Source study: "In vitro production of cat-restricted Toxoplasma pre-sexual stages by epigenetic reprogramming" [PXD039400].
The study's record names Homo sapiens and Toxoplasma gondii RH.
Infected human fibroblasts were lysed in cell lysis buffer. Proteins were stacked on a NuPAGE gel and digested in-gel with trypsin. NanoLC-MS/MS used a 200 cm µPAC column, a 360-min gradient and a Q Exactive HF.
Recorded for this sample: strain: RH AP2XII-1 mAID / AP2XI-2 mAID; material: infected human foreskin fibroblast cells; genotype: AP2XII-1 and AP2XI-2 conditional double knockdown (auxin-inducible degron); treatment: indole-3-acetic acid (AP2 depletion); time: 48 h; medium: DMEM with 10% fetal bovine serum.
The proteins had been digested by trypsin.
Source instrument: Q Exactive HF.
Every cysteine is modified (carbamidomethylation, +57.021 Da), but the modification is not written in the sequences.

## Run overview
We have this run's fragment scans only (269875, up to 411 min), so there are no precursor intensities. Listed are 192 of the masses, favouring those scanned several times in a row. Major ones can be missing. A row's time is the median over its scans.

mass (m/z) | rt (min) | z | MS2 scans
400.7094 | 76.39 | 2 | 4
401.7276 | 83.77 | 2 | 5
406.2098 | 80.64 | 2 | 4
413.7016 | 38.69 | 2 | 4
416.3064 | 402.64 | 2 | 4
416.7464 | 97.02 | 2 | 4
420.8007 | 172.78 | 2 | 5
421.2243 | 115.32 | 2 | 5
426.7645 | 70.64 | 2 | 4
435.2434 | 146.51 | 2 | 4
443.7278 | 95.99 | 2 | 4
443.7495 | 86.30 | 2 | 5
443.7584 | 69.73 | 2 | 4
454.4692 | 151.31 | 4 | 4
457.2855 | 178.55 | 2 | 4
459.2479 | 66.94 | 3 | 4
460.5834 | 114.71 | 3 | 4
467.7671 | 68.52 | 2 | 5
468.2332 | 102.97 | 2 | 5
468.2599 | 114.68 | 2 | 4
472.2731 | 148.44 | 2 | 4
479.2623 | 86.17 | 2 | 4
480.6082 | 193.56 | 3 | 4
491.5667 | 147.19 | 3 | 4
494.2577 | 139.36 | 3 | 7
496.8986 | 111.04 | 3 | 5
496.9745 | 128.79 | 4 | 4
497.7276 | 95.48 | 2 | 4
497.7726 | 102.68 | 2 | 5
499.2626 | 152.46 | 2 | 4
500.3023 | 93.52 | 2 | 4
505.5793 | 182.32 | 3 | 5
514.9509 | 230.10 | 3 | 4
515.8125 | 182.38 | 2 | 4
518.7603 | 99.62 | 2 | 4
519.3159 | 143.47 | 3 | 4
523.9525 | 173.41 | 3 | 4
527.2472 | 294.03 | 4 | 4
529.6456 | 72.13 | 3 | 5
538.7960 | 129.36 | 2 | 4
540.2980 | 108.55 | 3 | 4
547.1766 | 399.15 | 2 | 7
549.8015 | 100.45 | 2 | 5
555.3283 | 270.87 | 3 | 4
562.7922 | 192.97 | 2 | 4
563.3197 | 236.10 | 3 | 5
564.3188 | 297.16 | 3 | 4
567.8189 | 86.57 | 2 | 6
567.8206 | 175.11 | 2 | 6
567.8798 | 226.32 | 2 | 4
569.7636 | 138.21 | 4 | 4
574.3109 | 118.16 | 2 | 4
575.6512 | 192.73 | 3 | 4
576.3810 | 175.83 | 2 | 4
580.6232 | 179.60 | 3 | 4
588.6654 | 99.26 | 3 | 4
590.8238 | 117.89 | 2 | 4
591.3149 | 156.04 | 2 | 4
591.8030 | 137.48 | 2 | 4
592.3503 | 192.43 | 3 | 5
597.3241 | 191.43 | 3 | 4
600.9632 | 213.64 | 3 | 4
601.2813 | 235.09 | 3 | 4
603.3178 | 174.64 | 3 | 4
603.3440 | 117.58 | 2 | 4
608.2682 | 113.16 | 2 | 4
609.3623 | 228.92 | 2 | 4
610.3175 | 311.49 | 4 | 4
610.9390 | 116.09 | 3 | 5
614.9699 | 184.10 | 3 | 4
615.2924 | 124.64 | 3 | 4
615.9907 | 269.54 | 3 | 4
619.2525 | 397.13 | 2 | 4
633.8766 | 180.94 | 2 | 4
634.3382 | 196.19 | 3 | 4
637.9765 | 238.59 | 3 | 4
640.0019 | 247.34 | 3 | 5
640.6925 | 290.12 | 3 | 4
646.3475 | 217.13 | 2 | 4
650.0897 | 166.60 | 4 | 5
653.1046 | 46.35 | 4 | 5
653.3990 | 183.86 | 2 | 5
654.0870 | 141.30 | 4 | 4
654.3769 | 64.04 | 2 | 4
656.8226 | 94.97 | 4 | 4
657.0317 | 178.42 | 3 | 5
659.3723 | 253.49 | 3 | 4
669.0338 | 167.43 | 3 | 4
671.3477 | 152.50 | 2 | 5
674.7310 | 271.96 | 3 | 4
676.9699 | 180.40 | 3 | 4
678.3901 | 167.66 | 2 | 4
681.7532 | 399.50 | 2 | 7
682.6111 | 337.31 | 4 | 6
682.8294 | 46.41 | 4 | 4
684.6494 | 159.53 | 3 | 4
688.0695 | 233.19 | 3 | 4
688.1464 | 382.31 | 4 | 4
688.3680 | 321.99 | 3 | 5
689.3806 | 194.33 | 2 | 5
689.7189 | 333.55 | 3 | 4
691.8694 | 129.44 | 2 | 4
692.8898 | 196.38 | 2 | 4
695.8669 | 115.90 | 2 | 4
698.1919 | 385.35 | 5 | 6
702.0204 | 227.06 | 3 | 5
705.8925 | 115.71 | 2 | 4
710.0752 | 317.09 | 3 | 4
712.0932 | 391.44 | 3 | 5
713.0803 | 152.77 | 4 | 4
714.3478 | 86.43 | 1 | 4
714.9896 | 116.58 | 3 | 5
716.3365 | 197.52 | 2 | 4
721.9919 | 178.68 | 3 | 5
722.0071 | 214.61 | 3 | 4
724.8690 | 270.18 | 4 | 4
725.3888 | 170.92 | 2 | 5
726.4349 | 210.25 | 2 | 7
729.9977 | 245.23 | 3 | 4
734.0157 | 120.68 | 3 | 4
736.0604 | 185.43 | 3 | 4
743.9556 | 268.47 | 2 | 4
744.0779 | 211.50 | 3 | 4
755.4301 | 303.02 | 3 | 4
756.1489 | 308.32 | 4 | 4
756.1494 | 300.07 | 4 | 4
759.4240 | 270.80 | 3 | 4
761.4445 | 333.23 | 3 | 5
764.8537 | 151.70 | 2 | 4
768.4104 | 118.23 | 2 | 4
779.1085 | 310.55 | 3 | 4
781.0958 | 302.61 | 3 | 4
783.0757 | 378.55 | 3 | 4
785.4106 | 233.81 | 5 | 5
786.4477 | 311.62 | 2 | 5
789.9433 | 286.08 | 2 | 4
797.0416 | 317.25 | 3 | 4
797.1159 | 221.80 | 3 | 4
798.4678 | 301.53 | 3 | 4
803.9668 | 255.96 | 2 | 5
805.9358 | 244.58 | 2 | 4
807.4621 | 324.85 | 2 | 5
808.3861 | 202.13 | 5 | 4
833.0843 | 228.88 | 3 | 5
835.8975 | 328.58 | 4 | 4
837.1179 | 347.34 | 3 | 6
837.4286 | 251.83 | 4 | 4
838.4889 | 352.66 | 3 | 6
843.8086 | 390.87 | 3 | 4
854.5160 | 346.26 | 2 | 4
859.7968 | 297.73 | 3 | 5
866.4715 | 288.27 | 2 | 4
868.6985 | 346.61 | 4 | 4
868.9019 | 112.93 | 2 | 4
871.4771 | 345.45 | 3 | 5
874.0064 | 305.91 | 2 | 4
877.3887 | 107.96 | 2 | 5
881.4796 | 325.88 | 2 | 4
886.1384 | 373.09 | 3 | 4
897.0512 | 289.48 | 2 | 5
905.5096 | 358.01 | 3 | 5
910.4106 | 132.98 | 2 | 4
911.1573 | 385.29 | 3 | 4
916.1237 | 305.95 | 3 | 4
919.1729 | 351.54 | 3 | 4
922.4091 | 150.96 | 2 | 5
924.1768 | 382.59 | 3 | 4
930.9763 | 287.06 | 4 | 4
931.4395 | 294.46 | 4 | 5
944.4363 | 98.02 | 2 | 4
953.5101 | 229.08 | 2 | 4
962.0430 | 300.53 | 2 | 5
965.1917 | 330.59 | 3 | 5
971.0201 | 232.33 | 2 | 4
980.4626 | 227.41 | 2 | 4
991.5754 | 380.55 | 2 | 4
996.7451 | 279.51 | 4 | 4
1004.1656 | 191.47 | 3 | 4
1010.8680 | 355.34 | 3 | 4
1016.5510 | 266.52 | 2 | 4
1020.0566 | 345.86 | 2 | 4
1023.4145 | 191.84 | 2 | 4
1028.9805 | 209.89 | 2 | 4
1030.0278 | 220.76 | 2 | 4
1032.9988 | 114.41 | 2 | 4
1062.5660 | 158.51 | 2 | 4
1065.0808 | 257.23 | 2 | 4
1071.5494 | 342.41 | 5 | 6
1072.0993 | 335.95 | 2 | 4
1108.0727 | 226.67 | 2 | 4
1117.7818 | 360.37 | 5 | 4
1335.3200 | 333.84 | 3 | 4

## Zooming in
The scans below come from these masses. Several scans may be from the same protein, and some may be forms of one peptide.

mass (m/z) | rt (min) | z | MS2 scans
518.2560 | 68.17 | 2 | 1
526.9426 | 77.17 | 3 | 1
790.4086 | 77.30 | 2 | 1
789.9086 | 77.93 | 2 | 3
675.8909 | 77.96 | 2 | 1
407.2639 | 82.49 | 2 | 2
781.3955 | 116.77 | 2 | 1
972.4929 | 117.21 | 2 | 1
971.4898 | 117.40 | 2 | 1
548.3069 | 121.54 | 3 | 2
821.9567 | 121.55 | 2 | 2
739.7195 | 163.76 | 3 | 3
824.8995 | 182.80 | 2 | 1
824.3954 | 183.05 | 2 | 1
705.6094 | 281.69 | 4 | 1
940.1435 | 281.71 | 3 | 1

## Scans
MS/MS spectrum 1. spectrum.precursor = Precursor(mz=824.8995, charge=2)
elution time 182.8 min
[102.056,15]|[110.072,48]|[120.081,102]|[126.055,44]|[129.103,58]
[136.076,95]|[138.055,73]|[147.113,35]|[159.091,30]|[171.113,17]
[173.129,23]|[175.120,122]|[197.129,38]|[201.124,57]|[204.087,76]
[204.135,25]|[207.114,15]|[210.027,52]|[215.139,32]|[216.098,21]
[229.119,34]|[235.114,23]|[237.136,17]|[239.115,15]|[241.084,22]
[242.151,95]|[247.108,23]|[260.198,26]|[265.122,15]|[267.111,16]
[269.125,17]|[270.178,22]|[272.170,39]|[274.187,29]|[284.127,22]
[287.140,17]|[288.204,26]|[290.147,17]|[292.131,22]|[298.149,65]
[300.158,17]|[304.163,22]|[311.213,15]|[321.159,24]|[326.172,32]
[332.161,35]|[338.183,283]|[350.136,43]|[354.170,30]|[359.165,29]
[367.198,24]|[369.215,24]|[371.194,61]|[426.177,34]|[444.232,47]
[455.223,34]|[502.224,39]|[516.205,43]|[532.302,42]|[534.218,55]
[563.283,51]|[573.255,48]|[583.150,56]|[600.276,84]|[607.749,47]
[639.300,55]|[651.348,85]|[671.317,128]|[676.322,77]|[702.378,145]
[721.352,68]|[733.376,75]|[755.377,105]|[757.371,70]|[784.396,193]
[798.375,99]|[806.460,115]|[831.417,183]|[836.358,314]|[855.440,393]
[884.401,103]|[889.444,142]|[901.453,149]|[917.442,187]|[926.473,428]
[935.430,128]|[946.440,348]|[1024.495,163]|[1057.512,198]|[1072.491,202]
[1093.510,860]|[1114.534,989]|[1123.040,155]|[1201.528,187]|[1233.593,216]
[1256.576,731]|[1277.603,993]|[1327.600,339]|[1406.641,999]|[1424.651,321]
Proposed peptide: LQEYGMAAIAFDYR with an M+1 precursor
Estimated confidence: 0.99
Source protein: Peptidase S15, putative (BN1205_071200, B9PQG3, Toxoplasma gondii)
Assigned peaks:
175.120: y1
338.183: y2
600.276: y4
671.317: y5
784.396: y6
855.440: y7
926.473: y8
1057.512: y9
1114.534: y10
1277.603: y11
639.300: y11++
1406.641: y12
242.151: b2
371.194: b3
321.159: y2-NH3
455.223: y8-NH3++
354.170: b3-NH3
350.136: int(EYG)
102.056: E immonium
120.081: F immonium
136.076: Y immonium

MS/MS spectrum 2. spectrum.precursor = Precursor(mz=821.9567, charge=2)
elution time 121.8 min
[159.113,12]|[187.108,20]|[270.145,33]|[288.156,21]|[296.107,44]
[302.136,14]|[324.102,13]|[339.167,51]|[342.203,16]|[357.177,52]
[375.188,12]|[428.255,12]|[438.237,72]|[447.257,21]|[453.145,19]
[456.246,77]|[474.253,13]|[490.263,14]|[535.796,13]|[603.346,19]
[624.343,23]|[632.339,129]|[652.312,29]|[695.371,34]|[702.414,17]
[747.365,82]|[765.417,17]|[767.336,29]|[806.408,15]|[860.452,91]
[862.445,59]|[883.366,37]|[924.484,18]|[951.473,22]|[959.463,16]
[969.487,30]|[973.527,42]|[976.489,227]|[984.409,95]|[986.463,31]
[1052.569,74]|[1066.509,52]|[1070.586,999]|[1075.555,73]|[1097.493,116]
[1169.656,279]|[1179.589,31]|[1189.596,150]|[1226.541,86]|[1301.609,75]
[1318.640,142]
Proposed peptide: SVTSVVPLIDGQAQTK
Estimated confidence: 0.99
Source protein: Peptidase S15, putative (BN1205_071200, B9PQG3, Toxoplasma gondii)
Assigned peaks:
447.257: y4
632.339: y6
747.365: y7
860.452: y8
973.527: y9
1070.586: y10
535.796: y10++
1169.656: y11
187.108: b2
288.156: b3
375.188: b4
474.253: b5
1052.569: y10-H2O
270.145: b3-H2O
357.177: b4-H2O
456.246: b5-H2O
159.113: a2
342.203: int(LID)

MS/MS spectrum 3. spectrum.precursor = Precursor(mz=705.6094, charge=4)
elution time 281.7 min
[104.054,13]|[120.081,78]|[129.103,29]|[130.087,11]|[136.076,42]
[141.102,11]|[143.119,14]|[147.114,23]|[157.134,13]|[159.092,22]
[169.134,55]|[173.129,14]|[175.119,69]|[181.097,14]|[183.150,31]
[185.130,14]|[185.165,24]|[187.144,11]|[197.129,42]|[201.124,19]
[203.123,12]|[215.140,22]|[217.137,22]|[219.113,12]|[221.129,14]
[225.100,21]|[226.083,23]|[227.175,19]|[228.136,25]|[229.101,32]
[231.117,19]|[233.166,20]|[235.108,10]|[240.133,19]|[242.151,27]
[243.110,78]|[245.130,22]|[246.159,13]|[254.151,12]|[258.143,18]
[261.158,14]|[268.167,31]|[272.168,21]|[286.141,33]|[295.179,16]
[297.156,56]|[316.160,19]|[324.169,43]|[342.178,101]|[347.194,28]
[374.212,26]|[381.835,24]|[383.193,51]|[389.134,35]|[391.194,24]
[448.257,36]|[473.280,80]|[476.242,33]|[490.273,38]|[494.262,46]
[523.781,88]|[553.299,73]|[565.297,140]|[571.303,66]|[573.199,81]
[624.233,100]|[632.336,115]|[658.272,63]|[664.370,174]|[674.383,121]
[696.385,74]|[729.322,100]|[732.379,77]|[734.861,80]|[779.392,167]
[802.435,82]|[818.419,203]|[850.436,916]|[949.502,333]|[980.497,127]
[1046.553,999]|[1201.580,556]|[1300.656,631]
Proposed peptide: QNVPIYVVCHGFGAVMPVADVAFAEK with an M+1 precursor
Estimated confidence: 0.90
Source protein: Peptidase S15, putative (BN1205_071200, B9PQG3, Toxoplasma gondii)
Assigned peaks:
147.114: y1
347.194: y3
494.262: y4
565.297: y5
664.370: y6
779.392: y7
850.436: y8
949.502: y9
1046.553: y10
523.781: y10++
243.110: b2
342.178: b3
129.103: y1-H2O
130.087: y1-NH3
258.143: y2-H2O
225.100: b2-H2O
226.083: b2-NH3
324.169: b3-H2O
169.134: int(VP-CO)
197.129: int(VP)
203.123: int(VM-CO)
219.113: int(AF)
228.136: int(GAV)
229.101: int(MP)
231.117: int(VM)
268.167: int(PVA)
286.141: int(VAD)
383.193: int(PVAD)
473.280: int(VPIY)
553.299: int(PVADVA)
732.379: int(PIYVVC)
104.054: M immonium
120.081: F immonium
136.076: Y immonium

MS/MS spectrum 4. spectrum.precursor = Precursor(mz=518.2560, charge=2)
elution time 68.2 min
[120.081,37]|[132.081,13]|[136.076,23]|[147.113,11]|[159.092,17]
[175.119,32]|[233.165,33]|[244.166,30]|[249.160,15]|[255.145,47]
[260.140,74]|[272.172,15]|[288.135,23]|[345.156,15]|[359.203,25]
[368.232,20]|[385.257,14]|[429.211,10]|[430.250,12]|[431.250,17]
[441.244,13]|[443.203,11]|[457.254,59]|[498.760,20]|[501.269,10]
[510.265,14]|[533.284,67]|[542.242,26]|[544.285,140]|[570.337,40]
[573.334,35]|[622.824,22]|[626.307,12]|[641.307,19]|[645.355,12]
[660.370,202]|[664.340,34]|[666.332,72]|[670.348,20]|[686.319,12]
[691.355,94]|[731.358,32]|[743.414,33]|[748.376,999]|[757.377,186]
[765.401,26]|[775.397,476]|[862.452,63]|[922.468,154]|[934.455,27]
Proposed peptide: TWGFSGGAPR
Estimated confidence: 0.99
Source protein: Peptidase S15, putative (BN1205_071200, B9PQG3, Toxoplasma gondii)
Assigned peaks:
175.119: y1
272.172: y2
457.254: y5
544.285: y6
691.355: y7
748.376: y8
934.455: y9
288.135: b2
345.156: b3
255.145: y2-NH3
260.140: a2
120.081: F immonium
159.092: W immonium

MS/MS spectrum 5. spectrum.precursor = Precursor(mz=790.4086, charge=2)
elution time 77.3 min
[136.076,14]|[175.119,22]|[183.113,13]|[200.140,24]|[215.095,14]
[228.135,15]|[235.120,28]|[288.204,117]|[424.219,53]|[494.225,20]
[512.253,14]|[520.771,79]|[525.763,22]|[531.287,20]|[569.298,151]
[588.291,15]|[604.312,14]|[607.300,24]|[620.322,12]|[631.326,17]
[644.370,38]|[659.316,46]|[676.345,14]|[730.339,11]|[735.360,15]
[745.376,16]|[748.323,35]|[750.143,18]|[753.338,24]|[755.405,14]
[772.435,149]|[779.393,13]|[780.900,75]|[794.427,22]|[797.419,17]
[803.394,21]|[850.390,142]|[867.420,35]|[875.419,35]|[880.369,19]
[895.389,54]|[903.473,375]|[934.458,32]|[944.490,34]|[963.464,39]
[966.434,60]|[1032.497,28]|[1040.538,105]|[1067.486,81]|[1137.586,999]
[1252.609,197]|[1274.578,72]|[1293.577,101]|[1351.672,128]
Proposed peptide: QVVDPHMQLQDIR with an M+1 precursor
Estimated confidence: 0.99
Source protein: Peptidase S15, putative (BN1205_071200, B9PQG3, Toxoplasma gondii)
Assigned peaks:
175.119: y1
288.204: y2
531.287: y4
644.370: y5
772.435: y6
903.473: y7
1040.538: y8
520.771: y8++
1137.586: y9
569.298: y9++
1252.609: y10
1351.672: y11
228.135: b2
676.345: b6
755.405: y6-NH3
512.253: y8-NH3++
424.219: b4-H2O
659.316: b6-NH3
1274.578: b11-NH3
200.140: a2
780.900: p-H2O++
235.120: int(PH)
607.300: int(PHMQL)
735.360: int(PHMQLQ)

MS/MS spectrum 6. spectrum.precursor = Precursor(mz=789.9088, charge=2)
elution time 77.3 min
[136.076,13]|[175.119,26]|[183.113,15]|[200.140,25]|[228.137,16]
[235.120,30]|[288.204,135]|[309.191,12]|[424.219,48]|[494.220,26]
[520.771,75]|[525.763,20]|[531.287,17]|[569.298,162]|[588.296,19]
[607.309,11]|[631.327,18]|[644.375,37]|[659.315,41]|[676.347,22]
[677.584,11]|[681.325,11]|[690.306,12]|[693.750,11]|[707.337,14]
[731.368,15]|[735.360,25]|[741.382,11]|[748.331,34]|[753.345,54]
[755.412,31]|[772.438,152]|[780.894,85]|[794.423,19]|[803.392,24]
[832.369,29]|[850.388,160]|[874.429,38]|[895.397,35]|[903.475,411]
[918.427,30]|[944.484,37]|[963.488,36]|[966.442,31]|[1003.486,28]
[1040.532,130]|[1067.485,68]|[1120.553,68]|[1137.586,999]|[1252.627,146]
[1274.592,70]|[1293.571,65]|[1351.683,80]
Proposed peptide: QVVDPHMQLQDIR
Estimated confidence: 0.99
Source protein: Peptidase S15, putative (BN1205_071200, B9PQG3, Toxoplasma gondii)
Assigned peaks:
175.119: y1
288.204: y2
531.287: y4
644.375: y5
772.438: y6
903.475: y7
1040.532: y8
520.771: y8++
1137.586: y9
569.298: y9++
1351.683: y11
228.137: b2
676.347: b6
755.412: y6-NH3
1120.553: y9-NH3
309.191: b3-H2O
424.219: b4-H2O
659.315: b6-NH3
1274.592: b11-NH3
200.140: a2
235.120: int(PH)
494.220: int(PHMQ)
735.360: int(PHMQLQ)

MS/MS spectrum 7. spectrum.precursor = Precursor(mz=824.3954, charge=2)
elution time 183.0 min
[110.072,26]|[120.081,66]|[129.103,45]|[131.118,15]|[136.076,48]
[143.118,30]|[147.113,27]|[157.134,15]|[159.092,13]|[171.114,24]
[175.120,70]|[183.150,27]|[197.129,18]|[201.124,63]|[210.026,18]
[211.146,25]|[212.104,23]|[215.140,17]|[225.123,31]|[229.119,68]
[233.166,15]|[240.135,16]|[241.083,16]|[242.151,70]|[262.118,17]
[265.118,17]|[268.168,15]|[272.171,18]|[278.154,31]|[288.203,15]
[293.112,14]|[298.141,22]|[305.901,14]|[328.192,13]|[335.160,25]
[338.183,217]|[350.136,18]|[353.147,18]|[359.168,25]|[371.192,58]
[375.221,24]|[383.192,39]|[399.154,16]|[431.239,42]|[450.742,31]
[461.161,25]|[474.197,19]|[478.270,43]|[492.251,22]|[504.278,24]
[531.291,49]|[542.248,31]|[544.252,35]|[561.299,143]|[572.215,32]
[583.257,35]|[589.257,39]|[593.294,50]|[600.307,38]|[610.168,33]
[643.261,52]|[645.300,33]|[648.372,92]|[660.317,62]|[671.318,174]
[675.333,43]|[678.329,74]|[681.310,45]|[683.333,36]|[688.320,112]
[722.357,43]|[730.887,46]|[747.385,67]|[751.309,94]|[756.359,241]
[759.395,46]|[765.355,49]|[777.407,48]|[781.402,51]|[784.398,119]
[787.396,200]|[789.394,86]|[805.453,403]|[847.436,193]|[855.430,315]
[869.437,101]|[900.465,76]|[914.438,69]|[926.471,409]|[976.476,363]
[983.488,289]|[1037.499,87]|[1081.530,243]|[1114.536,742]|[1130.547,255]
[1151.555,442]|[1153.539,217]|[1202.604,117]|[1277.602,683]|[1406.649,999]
Proposed peptide: LQEYGMAAIAFDYR
Estimated confidence: 0.99
Source protein: Peptidase S15, putative (BN1205_071200, B9PQG3, Toxoplasma gondii)
Assigned peaks:
175.120: y1
338.183: y2
671.318: y5
784.398: y6
855.430: y7
926.471: y8
1114.536: y10
1277.602: y11
1406.649: y12
242.151: b2
371.192: b3
583.257: y4-NH3
225.123: b2-NH3
265.118: int(EY-CO)
293.112: int(EY)
350.136: int(EYG)
120.081: F immonium
136.076: Y immonium

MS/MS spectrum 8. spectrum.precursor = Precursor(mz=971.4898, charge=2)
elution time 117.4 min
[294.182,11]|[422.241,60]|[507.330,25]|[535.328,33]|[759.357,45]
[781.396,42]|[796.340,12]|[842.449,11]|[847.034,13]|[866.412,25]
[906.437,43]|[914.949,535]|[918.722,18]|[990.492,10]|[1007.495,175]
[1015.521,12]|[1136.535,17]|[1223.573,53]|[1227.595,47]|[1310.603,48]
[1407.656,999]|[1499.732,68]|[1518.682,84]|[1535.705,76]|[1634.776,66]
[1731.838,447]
Proposed peptide: LPPVQPSSEPEGYTVWR
Estimated confidence: 0.99
Source protein: Peptidase S15, putative (BN1205_071200, B9PQG3, Toxoplasma gondii)
Assigned peaks:
781.396: y6
1007.495: y8
1136.535: y9
1223.573: y10
1310.603: y11
1407.656: y12
1535.705: y13
1634.776: y14
1731.838: y15
866.412: y15++
914.949: y16++
535.328: b5
1518.682: y13-NH3
759.357: y13-H2O++
906.437: y16-NH3++
1015.521: b10-NH3
507.330: a5
294.182: int(PPV)
422.241: int(PPVQ)

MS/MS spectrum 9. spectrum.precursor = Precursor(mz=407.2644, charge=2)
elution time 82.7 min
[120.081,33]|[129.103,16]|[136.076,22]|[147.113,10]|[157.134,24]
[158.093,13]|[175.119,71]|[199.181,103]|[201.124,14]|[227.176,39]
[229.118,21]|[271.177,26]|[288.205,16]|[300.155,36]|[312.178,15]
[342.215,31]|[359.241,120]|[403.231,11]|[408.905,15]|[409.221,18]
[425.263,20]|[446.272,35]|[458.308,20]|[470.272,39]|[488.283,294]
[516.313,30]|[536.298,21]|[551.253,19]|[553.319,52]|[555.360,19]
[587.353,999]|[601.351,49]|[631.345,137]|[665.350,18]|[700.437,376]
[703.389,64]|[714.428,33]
Proposed peptide: LLVEALR
Estimated confidence: 0.90
Source protein: DEAD/DEAH box helicase domain-containing protein (TGVEG_294350, B9PYA4, Toxoplasma gondii)
Assigned peaks:
175.119: y1
288.205: y2
359.241: y3
488.283: y4
587.353: y5
700.437: y6
227.176: b2
158.093: y1-NH3
271.177: y2-NH3
342.215: y3-NH3
470.272: y4-H2O
199.181: a2
201.124: int(VE-CO)
229.118: int(VE)
300.155: int(VEA)

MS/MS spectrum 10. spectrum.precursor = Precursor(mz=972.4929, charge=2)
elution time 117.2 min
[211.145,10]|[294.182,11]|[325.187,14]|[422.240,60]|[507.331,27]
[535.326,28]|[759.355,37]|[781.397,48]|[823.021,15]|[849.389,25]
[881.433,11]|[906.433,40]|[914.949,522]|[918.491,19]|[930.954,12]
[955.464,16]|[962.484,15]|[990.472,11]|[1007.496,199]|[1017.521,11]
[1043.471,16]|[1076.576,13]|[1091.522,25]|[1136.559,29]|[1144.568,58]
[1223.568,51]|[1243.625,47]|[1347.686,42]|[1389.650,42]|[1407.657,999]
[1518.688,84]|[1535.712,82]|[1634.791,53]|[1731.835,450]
Proposed peptide: LPPVQPSSEPEGYTVWR with an M+2 precursor
Estimated confidence: 0.99
Source protein: Peptidase S15, putative (BN1205_071200, B9PQG3, Toxoplasma gondii)
Assigned peaks:
781.397: y6
1007.496: y8
1223.568: y10
1407.657: y12
1535.712: y13
1634.791: y14
1731.835: y15
914.949: y16++
211.145: b2
535.326: b5
990.472: y8-NH3
1389.650: y12-H2O
1518.688: y13-NH3
759.355: y13-H2O++
906.433: y16-NH3++
507.331: a5
962.484: p-H2O++
294.182: int(PPV)
325.187: int(PVQ)
422.240: int(PPVQ)

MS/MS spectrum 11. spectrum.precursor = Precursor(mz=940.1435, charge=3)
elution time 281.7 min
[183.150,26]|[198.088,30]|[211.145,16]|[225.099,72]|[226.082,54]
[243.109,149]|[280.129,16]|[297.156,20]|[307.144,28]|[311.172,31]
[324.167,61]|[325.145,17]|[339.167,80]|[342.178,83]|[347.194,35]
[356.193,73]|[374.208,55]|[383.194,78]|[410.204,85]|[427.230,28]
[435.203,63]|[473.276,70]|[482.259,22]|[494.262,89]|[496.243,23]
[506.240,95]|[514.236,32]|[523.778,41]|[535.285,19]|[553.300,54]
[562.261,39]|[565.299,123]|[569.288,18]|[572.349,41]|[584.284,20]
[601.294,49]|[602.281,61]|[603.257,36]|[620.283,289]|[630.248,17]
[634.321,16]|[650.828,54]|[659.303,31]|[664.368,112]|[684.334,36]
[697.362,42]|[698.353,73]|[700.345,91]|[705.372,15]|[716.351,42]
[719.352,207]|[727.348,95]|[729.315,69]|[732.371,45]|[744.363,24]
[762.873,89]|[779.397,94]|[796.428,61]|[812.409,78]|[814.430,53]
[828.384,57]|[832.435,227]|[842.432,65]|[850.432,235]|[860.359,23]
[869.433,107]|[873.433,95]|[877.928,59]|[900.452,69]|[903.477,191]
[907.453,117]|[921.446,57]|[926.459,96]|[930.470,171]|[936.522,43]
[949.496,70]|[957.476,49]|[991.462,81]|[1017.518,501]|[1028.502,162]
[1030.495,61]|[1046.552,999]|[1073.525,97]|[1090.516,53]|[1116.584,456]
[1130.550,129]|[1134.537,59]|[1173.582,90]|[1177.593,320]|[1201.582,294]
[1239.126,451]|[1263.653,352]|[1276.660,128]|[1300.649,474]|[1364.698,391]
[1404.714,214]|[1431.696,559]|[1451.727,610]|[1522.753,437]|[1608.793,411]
Proposed peptide: QNVPIYVVCHGFGAVMPVADVAFAEK
Estimated confidence: 0.99
Source protein: Peptidase S15, putative (BN1205_071200, B9PQG3, Toxoplasma gondii)
Assigned peaks:
347.194: y3
494.262: y4
565.299: y5
664.368: y6
779.397: y7
850.432: y8
949.496: y9
1046.552: y10
523.778: y10++
1177.593: y11
1276.660: y12
1404.714: y14
1608.793: y16
873.433: y17++
1239.126: y23++
243.109: b2
342.178: b3
634.321: b11++
832.435: y8-H2O
225.099: b2-H2O
226.082: b2-NH3
324.167: b3-H2O
325.145: b3-NH3
535.285: b5-NH3
697.362: b6-H2O
698.353: b6-NH3
796.428: b7-H2O
727.348: b13-H2O++
762.873: b14-H2O++
812.409: b15-H2O++
877.928: b16-H2O++
926.459: b17-H2O++
311.172: int(NVP)
374.208: int(PIY)
383.194: int(PVAD)
473.276: int(VPIY)
482.259: int(PVADV)
553.300: int(PVADVA)
572.349: int(PIYVV)
732.371: int(PIYVVC)

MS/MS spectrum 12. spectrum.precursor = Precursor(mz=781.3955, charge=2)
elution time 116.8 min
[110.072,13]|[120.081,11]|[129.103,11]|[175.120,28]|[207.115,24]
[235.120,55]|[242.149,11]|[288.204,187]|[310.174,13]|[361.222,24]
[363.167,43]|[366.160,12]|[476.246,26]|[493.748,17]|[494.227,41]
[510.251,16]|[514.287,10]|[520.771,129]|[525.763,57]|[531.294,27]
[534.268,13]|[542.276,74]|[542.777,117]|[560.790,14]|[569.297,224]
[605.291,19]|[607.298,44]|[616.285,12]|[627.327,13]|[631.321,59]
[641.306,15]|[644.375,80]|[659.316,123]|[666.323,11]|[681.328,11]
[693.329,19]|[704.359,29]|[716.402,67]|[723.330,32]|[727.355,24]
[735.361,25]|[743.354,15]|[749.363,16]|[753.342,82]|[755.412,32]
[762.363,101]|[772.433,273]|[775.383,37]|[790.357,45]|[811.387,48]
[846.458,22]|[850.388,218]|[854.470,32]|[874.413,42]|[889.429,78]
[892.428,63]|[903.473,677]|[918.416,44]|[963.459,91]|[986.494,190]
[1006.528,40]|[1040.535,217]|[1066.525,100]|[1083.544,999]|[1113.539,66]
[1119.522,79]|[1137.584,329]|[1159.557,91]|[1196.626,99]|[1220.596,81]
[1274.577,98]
Relative to scan 6, the neutral mass is about 17.03 Da lighter. The peaks in common include that scan's y4, y5, y6, y7, y8, y8++, y9 and y9++. Shifted by that mass: that scan's b6 to 659.316.
Proposed peptide: (pyro)-QVVDPHMQLQDIR
Estimated confidence: 0.99
Source protein: Peptidase S15, putative (BN1205_071200, B9PQG3, Toxoplasma gondii)
Assigned peaks:
175.120: y1
288.204: y2
531.294: y4
644.375: y5
772.433: y6
903.473: y7
1040.535: y8
520.771: y8++
1137.584: y9
569.297: y9++
310.174: b3
659.316: b6
790.357: b7
918.416: b8
1159.557: b10
1274.577: b11
755.412: y6-NH3
641.306: b6-H2O
631.321: a6
762.363: a7
235.120: int(PH)
242.149: int(QL)
366.160: int(PHM)
510.251: int(HMQL)
735.361: int(PHMQLQ)
110.072: H immonium
Probably mixed in: SFQLPPNAVEDSVR (2+, m/z 779.90): y3 361.222, b3 363.167, y4 476.246, y5 605.291, y6 704.359, y9 986.494, b10 1083.544, y11 1196.626

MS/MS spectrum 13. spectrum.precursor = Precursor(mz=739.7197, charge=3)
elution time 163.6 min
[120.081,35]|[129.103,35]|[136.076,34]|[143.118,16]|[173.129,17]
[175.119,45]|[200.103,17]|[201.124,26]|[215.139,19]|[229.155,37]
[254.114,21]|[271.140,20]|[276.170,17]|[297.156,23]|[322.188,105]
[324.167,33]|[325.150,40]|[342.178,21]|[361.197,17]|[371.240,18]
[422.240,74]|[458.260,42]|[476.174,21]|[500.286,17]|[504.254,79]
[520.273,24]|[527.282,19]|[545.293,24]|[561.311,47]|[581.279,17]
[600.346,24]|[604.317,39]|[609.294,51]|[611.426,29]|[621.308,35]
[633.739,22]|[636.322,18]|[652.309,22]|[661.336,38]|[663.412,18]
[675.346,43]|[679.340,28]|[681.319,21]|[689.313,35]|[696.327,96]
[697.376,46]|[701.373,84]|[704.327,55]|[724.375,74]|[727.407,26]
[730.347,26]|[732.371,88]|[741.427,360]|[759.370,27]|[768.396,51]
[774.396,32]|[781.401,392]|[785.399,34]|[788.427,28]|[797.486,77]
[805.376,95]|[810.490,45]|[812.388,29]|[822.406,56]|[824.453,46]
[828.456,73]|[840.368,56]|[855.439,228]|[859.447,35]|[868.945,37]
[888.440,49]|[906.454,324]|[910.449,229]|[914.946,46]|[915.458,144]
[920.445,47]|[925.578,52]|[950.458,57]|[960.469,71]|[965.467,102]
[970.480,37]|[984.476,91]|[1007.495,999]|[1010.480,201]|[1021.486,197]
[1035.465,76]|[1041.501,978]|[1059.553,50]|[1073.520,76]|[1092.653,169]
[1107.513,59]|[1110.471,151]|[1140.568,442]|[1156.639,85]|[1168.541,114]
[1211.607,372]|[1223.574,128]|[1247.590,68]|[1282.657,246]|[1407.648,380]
Against scan 8, this peptide measures about 275.17 Da heavier. The peaks in common include scan 8's y6, y8, y10, y12 and y16++. Shifted by that mass: scan 8's b5 to 810.490 (b7 here).
Proposed peptide: FKLPPVQPSSEPEGYTVWR
Estimated confidence: 0.99
Source protein: Peptidase S15, putative (BN1205_071200, B9PQG3, Toxoplasma gondii)
Assigned peaks:
175.119: y1
361.197: y2
561.311: y4
724.375: y5
781.401: y6
910.449: y7
1007.495: y8
504.254: y8++
1223.574: y10
1407.648: y12
704.327: y12++
914.946: y16++
276.170: b2
810.490: b7
759.370: y13-H2O++
371.240: b3-H2O
920.445: b17-NH3++
422.240: int(PPVQ)
120.081: F immonium
136.076: Y immonium

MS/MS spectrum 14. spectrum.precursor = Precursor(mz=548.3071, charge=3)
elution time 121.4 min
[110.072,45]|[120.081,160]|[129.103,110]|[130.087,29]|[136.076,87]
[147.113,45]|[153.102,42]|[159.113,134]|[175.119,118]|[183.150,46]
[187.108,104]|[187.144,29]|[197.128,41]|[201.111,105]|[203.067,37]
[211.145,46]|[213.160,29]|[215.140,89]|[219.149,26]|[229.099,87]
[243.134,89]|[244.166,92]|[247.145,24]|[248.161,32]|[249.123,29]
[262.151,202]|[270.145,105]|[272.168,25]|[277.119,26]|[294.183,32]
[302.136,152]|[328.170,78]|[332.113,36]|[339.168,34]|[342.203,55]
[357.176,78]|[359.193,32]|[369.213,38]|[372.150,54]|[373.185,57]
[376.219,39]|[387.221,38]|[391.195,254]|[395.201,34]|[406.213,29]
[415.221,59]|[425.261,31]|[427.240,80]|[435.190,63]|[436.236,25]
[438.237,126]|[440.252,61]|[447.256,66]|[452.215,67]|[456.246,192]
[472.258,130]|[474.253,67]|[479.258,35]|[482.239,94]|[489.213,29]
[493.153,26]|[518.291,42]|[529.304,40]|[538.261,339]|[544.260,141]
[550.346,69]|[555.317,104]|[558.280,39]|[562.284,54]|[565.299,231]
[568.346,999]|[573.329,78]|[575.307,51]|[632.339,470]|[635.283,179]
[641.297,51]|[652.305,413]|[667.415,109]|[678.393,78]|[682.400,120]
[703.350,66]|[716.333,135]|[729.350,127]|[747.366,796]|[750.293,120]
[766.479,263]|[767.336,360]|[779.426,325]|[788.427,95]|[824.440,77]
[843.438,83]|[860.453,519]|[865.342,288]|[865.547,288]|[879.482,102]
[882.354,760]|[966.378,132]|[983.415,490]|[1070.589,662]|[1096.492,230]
Same neutral mass as scan 2, at another charge and at about the same time. Recurring here: scan 2's b2, b5, y4, y6, y7, y8 and y10.
Proposed peptide: SVTSVVPLIDGQAQTK
Estimated confidence: 0.99
Source protein: Peptidase S15, putative (BN1205_071200, B9PQG3, Toxoplasma gondii)
Assigned peaks:
147.113: y1
248.161: y2
376.219: y3
447.256: y4
575.307: y5
632.339: y6
747.366: y7
860.453: y8
1070.589: y10
678.393: y13++
187.108: b2
474.253: b5
573.329: b6
129.103: y1-H2O
130.087: y1-NH3
359.193: y3-NH3
558.280: y5-NH3
729.350: y7-H2O
270.145: b3-H2O
357.176: b4-H2O
456.246: b5-H2O
555.317: b6-H2O
159.113: a2
342.203: int(LID)
372.150: int(DGQA)

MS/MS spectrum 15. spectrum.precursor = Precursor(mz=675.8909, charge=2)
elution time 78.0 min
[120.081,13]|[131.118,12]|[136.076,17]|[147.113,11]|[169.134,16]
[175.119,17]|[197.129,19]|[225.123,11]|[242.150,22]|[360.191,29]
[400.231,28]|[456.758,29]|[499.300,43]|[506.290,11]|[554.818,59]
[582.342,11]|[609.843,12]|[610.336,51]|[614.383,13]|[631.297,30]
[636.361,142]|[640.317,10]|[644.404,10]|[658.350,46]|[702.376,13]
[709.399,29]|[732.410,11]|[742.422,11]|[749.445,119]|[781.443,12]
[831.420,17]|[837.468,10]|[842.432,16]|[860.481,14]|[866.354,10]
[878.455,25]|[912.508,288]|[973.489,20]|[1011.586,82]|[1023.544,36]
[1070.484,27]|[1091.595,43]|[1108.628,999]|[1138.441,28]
Proposed peptide: LQPVYLHVAGPR with an M+1 precursor
Estimated confidence: 0.99
Source protein: Peptidase S15, putative (BN1205_071200, B9PQG3, Toxoplasma gondii)
Assigned peaks:
175.119: y1
400.231: y4
499.300: y5
636.361: y6
749.445: y7
912.508: y8
456.758: y8++
506.290: y9++
1108.628: y10
554.818: y10++
242.150: b2
732.410: y7-NH3
1091.595: y10-NH3
610.336: y11-NH3++
225.123: b2-NH3
169.134: int(PV-CO)
197.129: int(PV)
360.191: int(PVY)
136.076: Y immonium

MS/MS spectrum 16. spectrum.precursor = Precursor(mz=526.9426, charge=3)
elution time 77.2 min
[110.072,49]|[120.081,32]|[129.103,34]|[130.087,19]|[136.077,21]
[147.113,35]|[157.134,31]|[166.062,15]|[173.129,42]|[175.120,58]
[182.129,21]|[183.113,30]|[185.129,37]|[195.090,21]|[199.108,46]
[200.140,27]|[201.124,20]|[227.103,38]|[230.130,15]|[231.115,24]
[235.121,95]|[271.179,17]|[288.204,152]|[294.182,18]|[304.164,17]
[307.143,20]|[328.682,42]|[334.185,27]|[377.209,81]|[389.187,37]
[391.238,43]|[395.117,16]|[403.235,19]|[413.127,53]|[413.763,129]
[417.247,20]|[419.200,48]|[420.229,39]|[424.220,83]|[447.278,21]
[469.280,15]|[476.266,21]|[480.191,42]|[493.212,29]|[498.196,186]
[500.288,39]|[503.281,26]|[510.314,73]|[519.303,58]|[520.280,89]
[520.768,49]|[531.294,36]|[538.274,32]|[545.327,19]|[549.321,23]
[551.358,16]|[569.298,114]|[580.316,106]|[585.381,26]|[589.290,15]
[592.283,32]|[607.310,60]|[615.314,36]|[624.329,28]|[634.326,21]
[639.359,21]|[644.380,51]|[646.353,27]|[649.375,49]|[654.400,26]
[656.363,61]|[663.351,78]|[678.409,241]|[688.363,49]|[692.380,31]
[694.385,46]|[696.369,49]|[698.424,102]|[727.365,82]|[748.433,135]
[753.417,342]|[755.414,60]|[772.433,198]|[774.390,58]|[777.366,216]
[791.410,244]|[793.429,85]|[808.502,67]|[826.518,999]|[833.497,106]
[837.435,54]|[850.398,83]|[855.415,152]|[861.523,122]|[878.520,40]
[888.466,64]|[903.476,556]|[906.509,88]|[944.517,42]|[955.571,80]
Same neutral mass as scan 6, at another charge and at about the same time. Shared peaks include scan 6's y1, y2, y4, y5, y6, y7, y8++ and y9++.
Proposed peptide: QVVDPHMQLQDIR
Estimated confidence: 0.99
Source protein: Peptidase S15, putative (BN1205_071200, B9PQG3, Toxoplasma gondii)
Assigned peaks:
175.120: y1
288.204: y2
403.235: y3
531.294: y4
644.380: y5
772.433: y6
903.476: y7
520.768: y8++
569.298: y9++
271.179: y2-NH3
755.414: y6-NH3
424.220: b4-H2O
200.140: a2
110.072: H immonium

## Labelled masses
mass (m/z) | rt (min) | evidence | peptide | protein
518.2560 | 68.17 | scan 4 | TWGFSGGAPR | Peptidase S15, putative (B9PQG3)
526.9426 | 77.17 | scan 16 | QVVDPHMQLQDIR | Peptidase S15, putative (B9PQG3)
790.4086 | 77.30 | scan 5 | QVVDPHMQLQDIR with an M+1 precursor | Peptidase S15, putative (B9PQG3)
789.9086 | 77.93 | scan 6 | QVVDPHMQLQDIR | Peptidase S15, putative (B9PQG3)
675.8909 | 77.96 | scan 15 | LQPVYLHVAGPR with an M+1 precursor | Peptidase S15, putative (B9PQG3)
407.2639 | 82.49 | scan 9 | LLVEALR | DEAD/DEAH box helicase domain-containing protein (B9PYA4)
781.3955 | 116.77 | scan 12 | (pyro)-QVVDPHMQLQDIR | Peptidase S15, putative (B9PQG3)
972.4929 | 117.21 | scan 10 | LPPVQPSSEPEGYTVWR with an M+2 precursor | Peptidase S15, putative (B9PQG3)
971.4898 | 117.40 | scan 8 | LPPVQPSSEPEGYTVWR | Peptidase S15, putative (B9PQG3)
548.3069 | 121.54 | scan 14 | SVTSVVPLIDGQAQTK | Peptidase S15, putative (B9PQG3)
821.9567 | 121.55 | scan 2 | SVTSVVPLIDGQAQTK | Peptidase S15, putative (B9PQG3)
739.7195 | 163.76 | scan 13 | FKLPPVQPSSEPEGYTVWR | Peptidase S15, putative (B9PQG3)
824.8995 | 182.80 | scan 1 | LQEYGMAAIAFDYR with an M+1 precursor | Peptidase S15, putative (B9PQG3)
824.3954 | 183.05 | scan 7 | LQEYGMAAIAFDYR | Peptidase S15, putative (B9PQG3)
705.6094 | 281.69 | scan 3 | QNVPIYVVCHGFGAVMPVADVAFAEK with an M+1 precursor | Peptidase S15, putative (B9PQG3)
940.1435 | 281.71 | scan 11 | QNVPIYVVCHGFGAVMPVADVAFAEK | Peptidase S15, putative (B9PQG3)

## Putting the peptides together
- Scans 1, 2, 3, 4, 5, 6, 7, 8, 10, 11, 12, 13, 14, 15 and 16: 8 peptides of Peptidase S15, putative (BN1205_071200, B9PQG3, Toxoplasma gondii). These scans cover residues 32-50, 84-146, 199-214 and 245-256 of its 412 residues.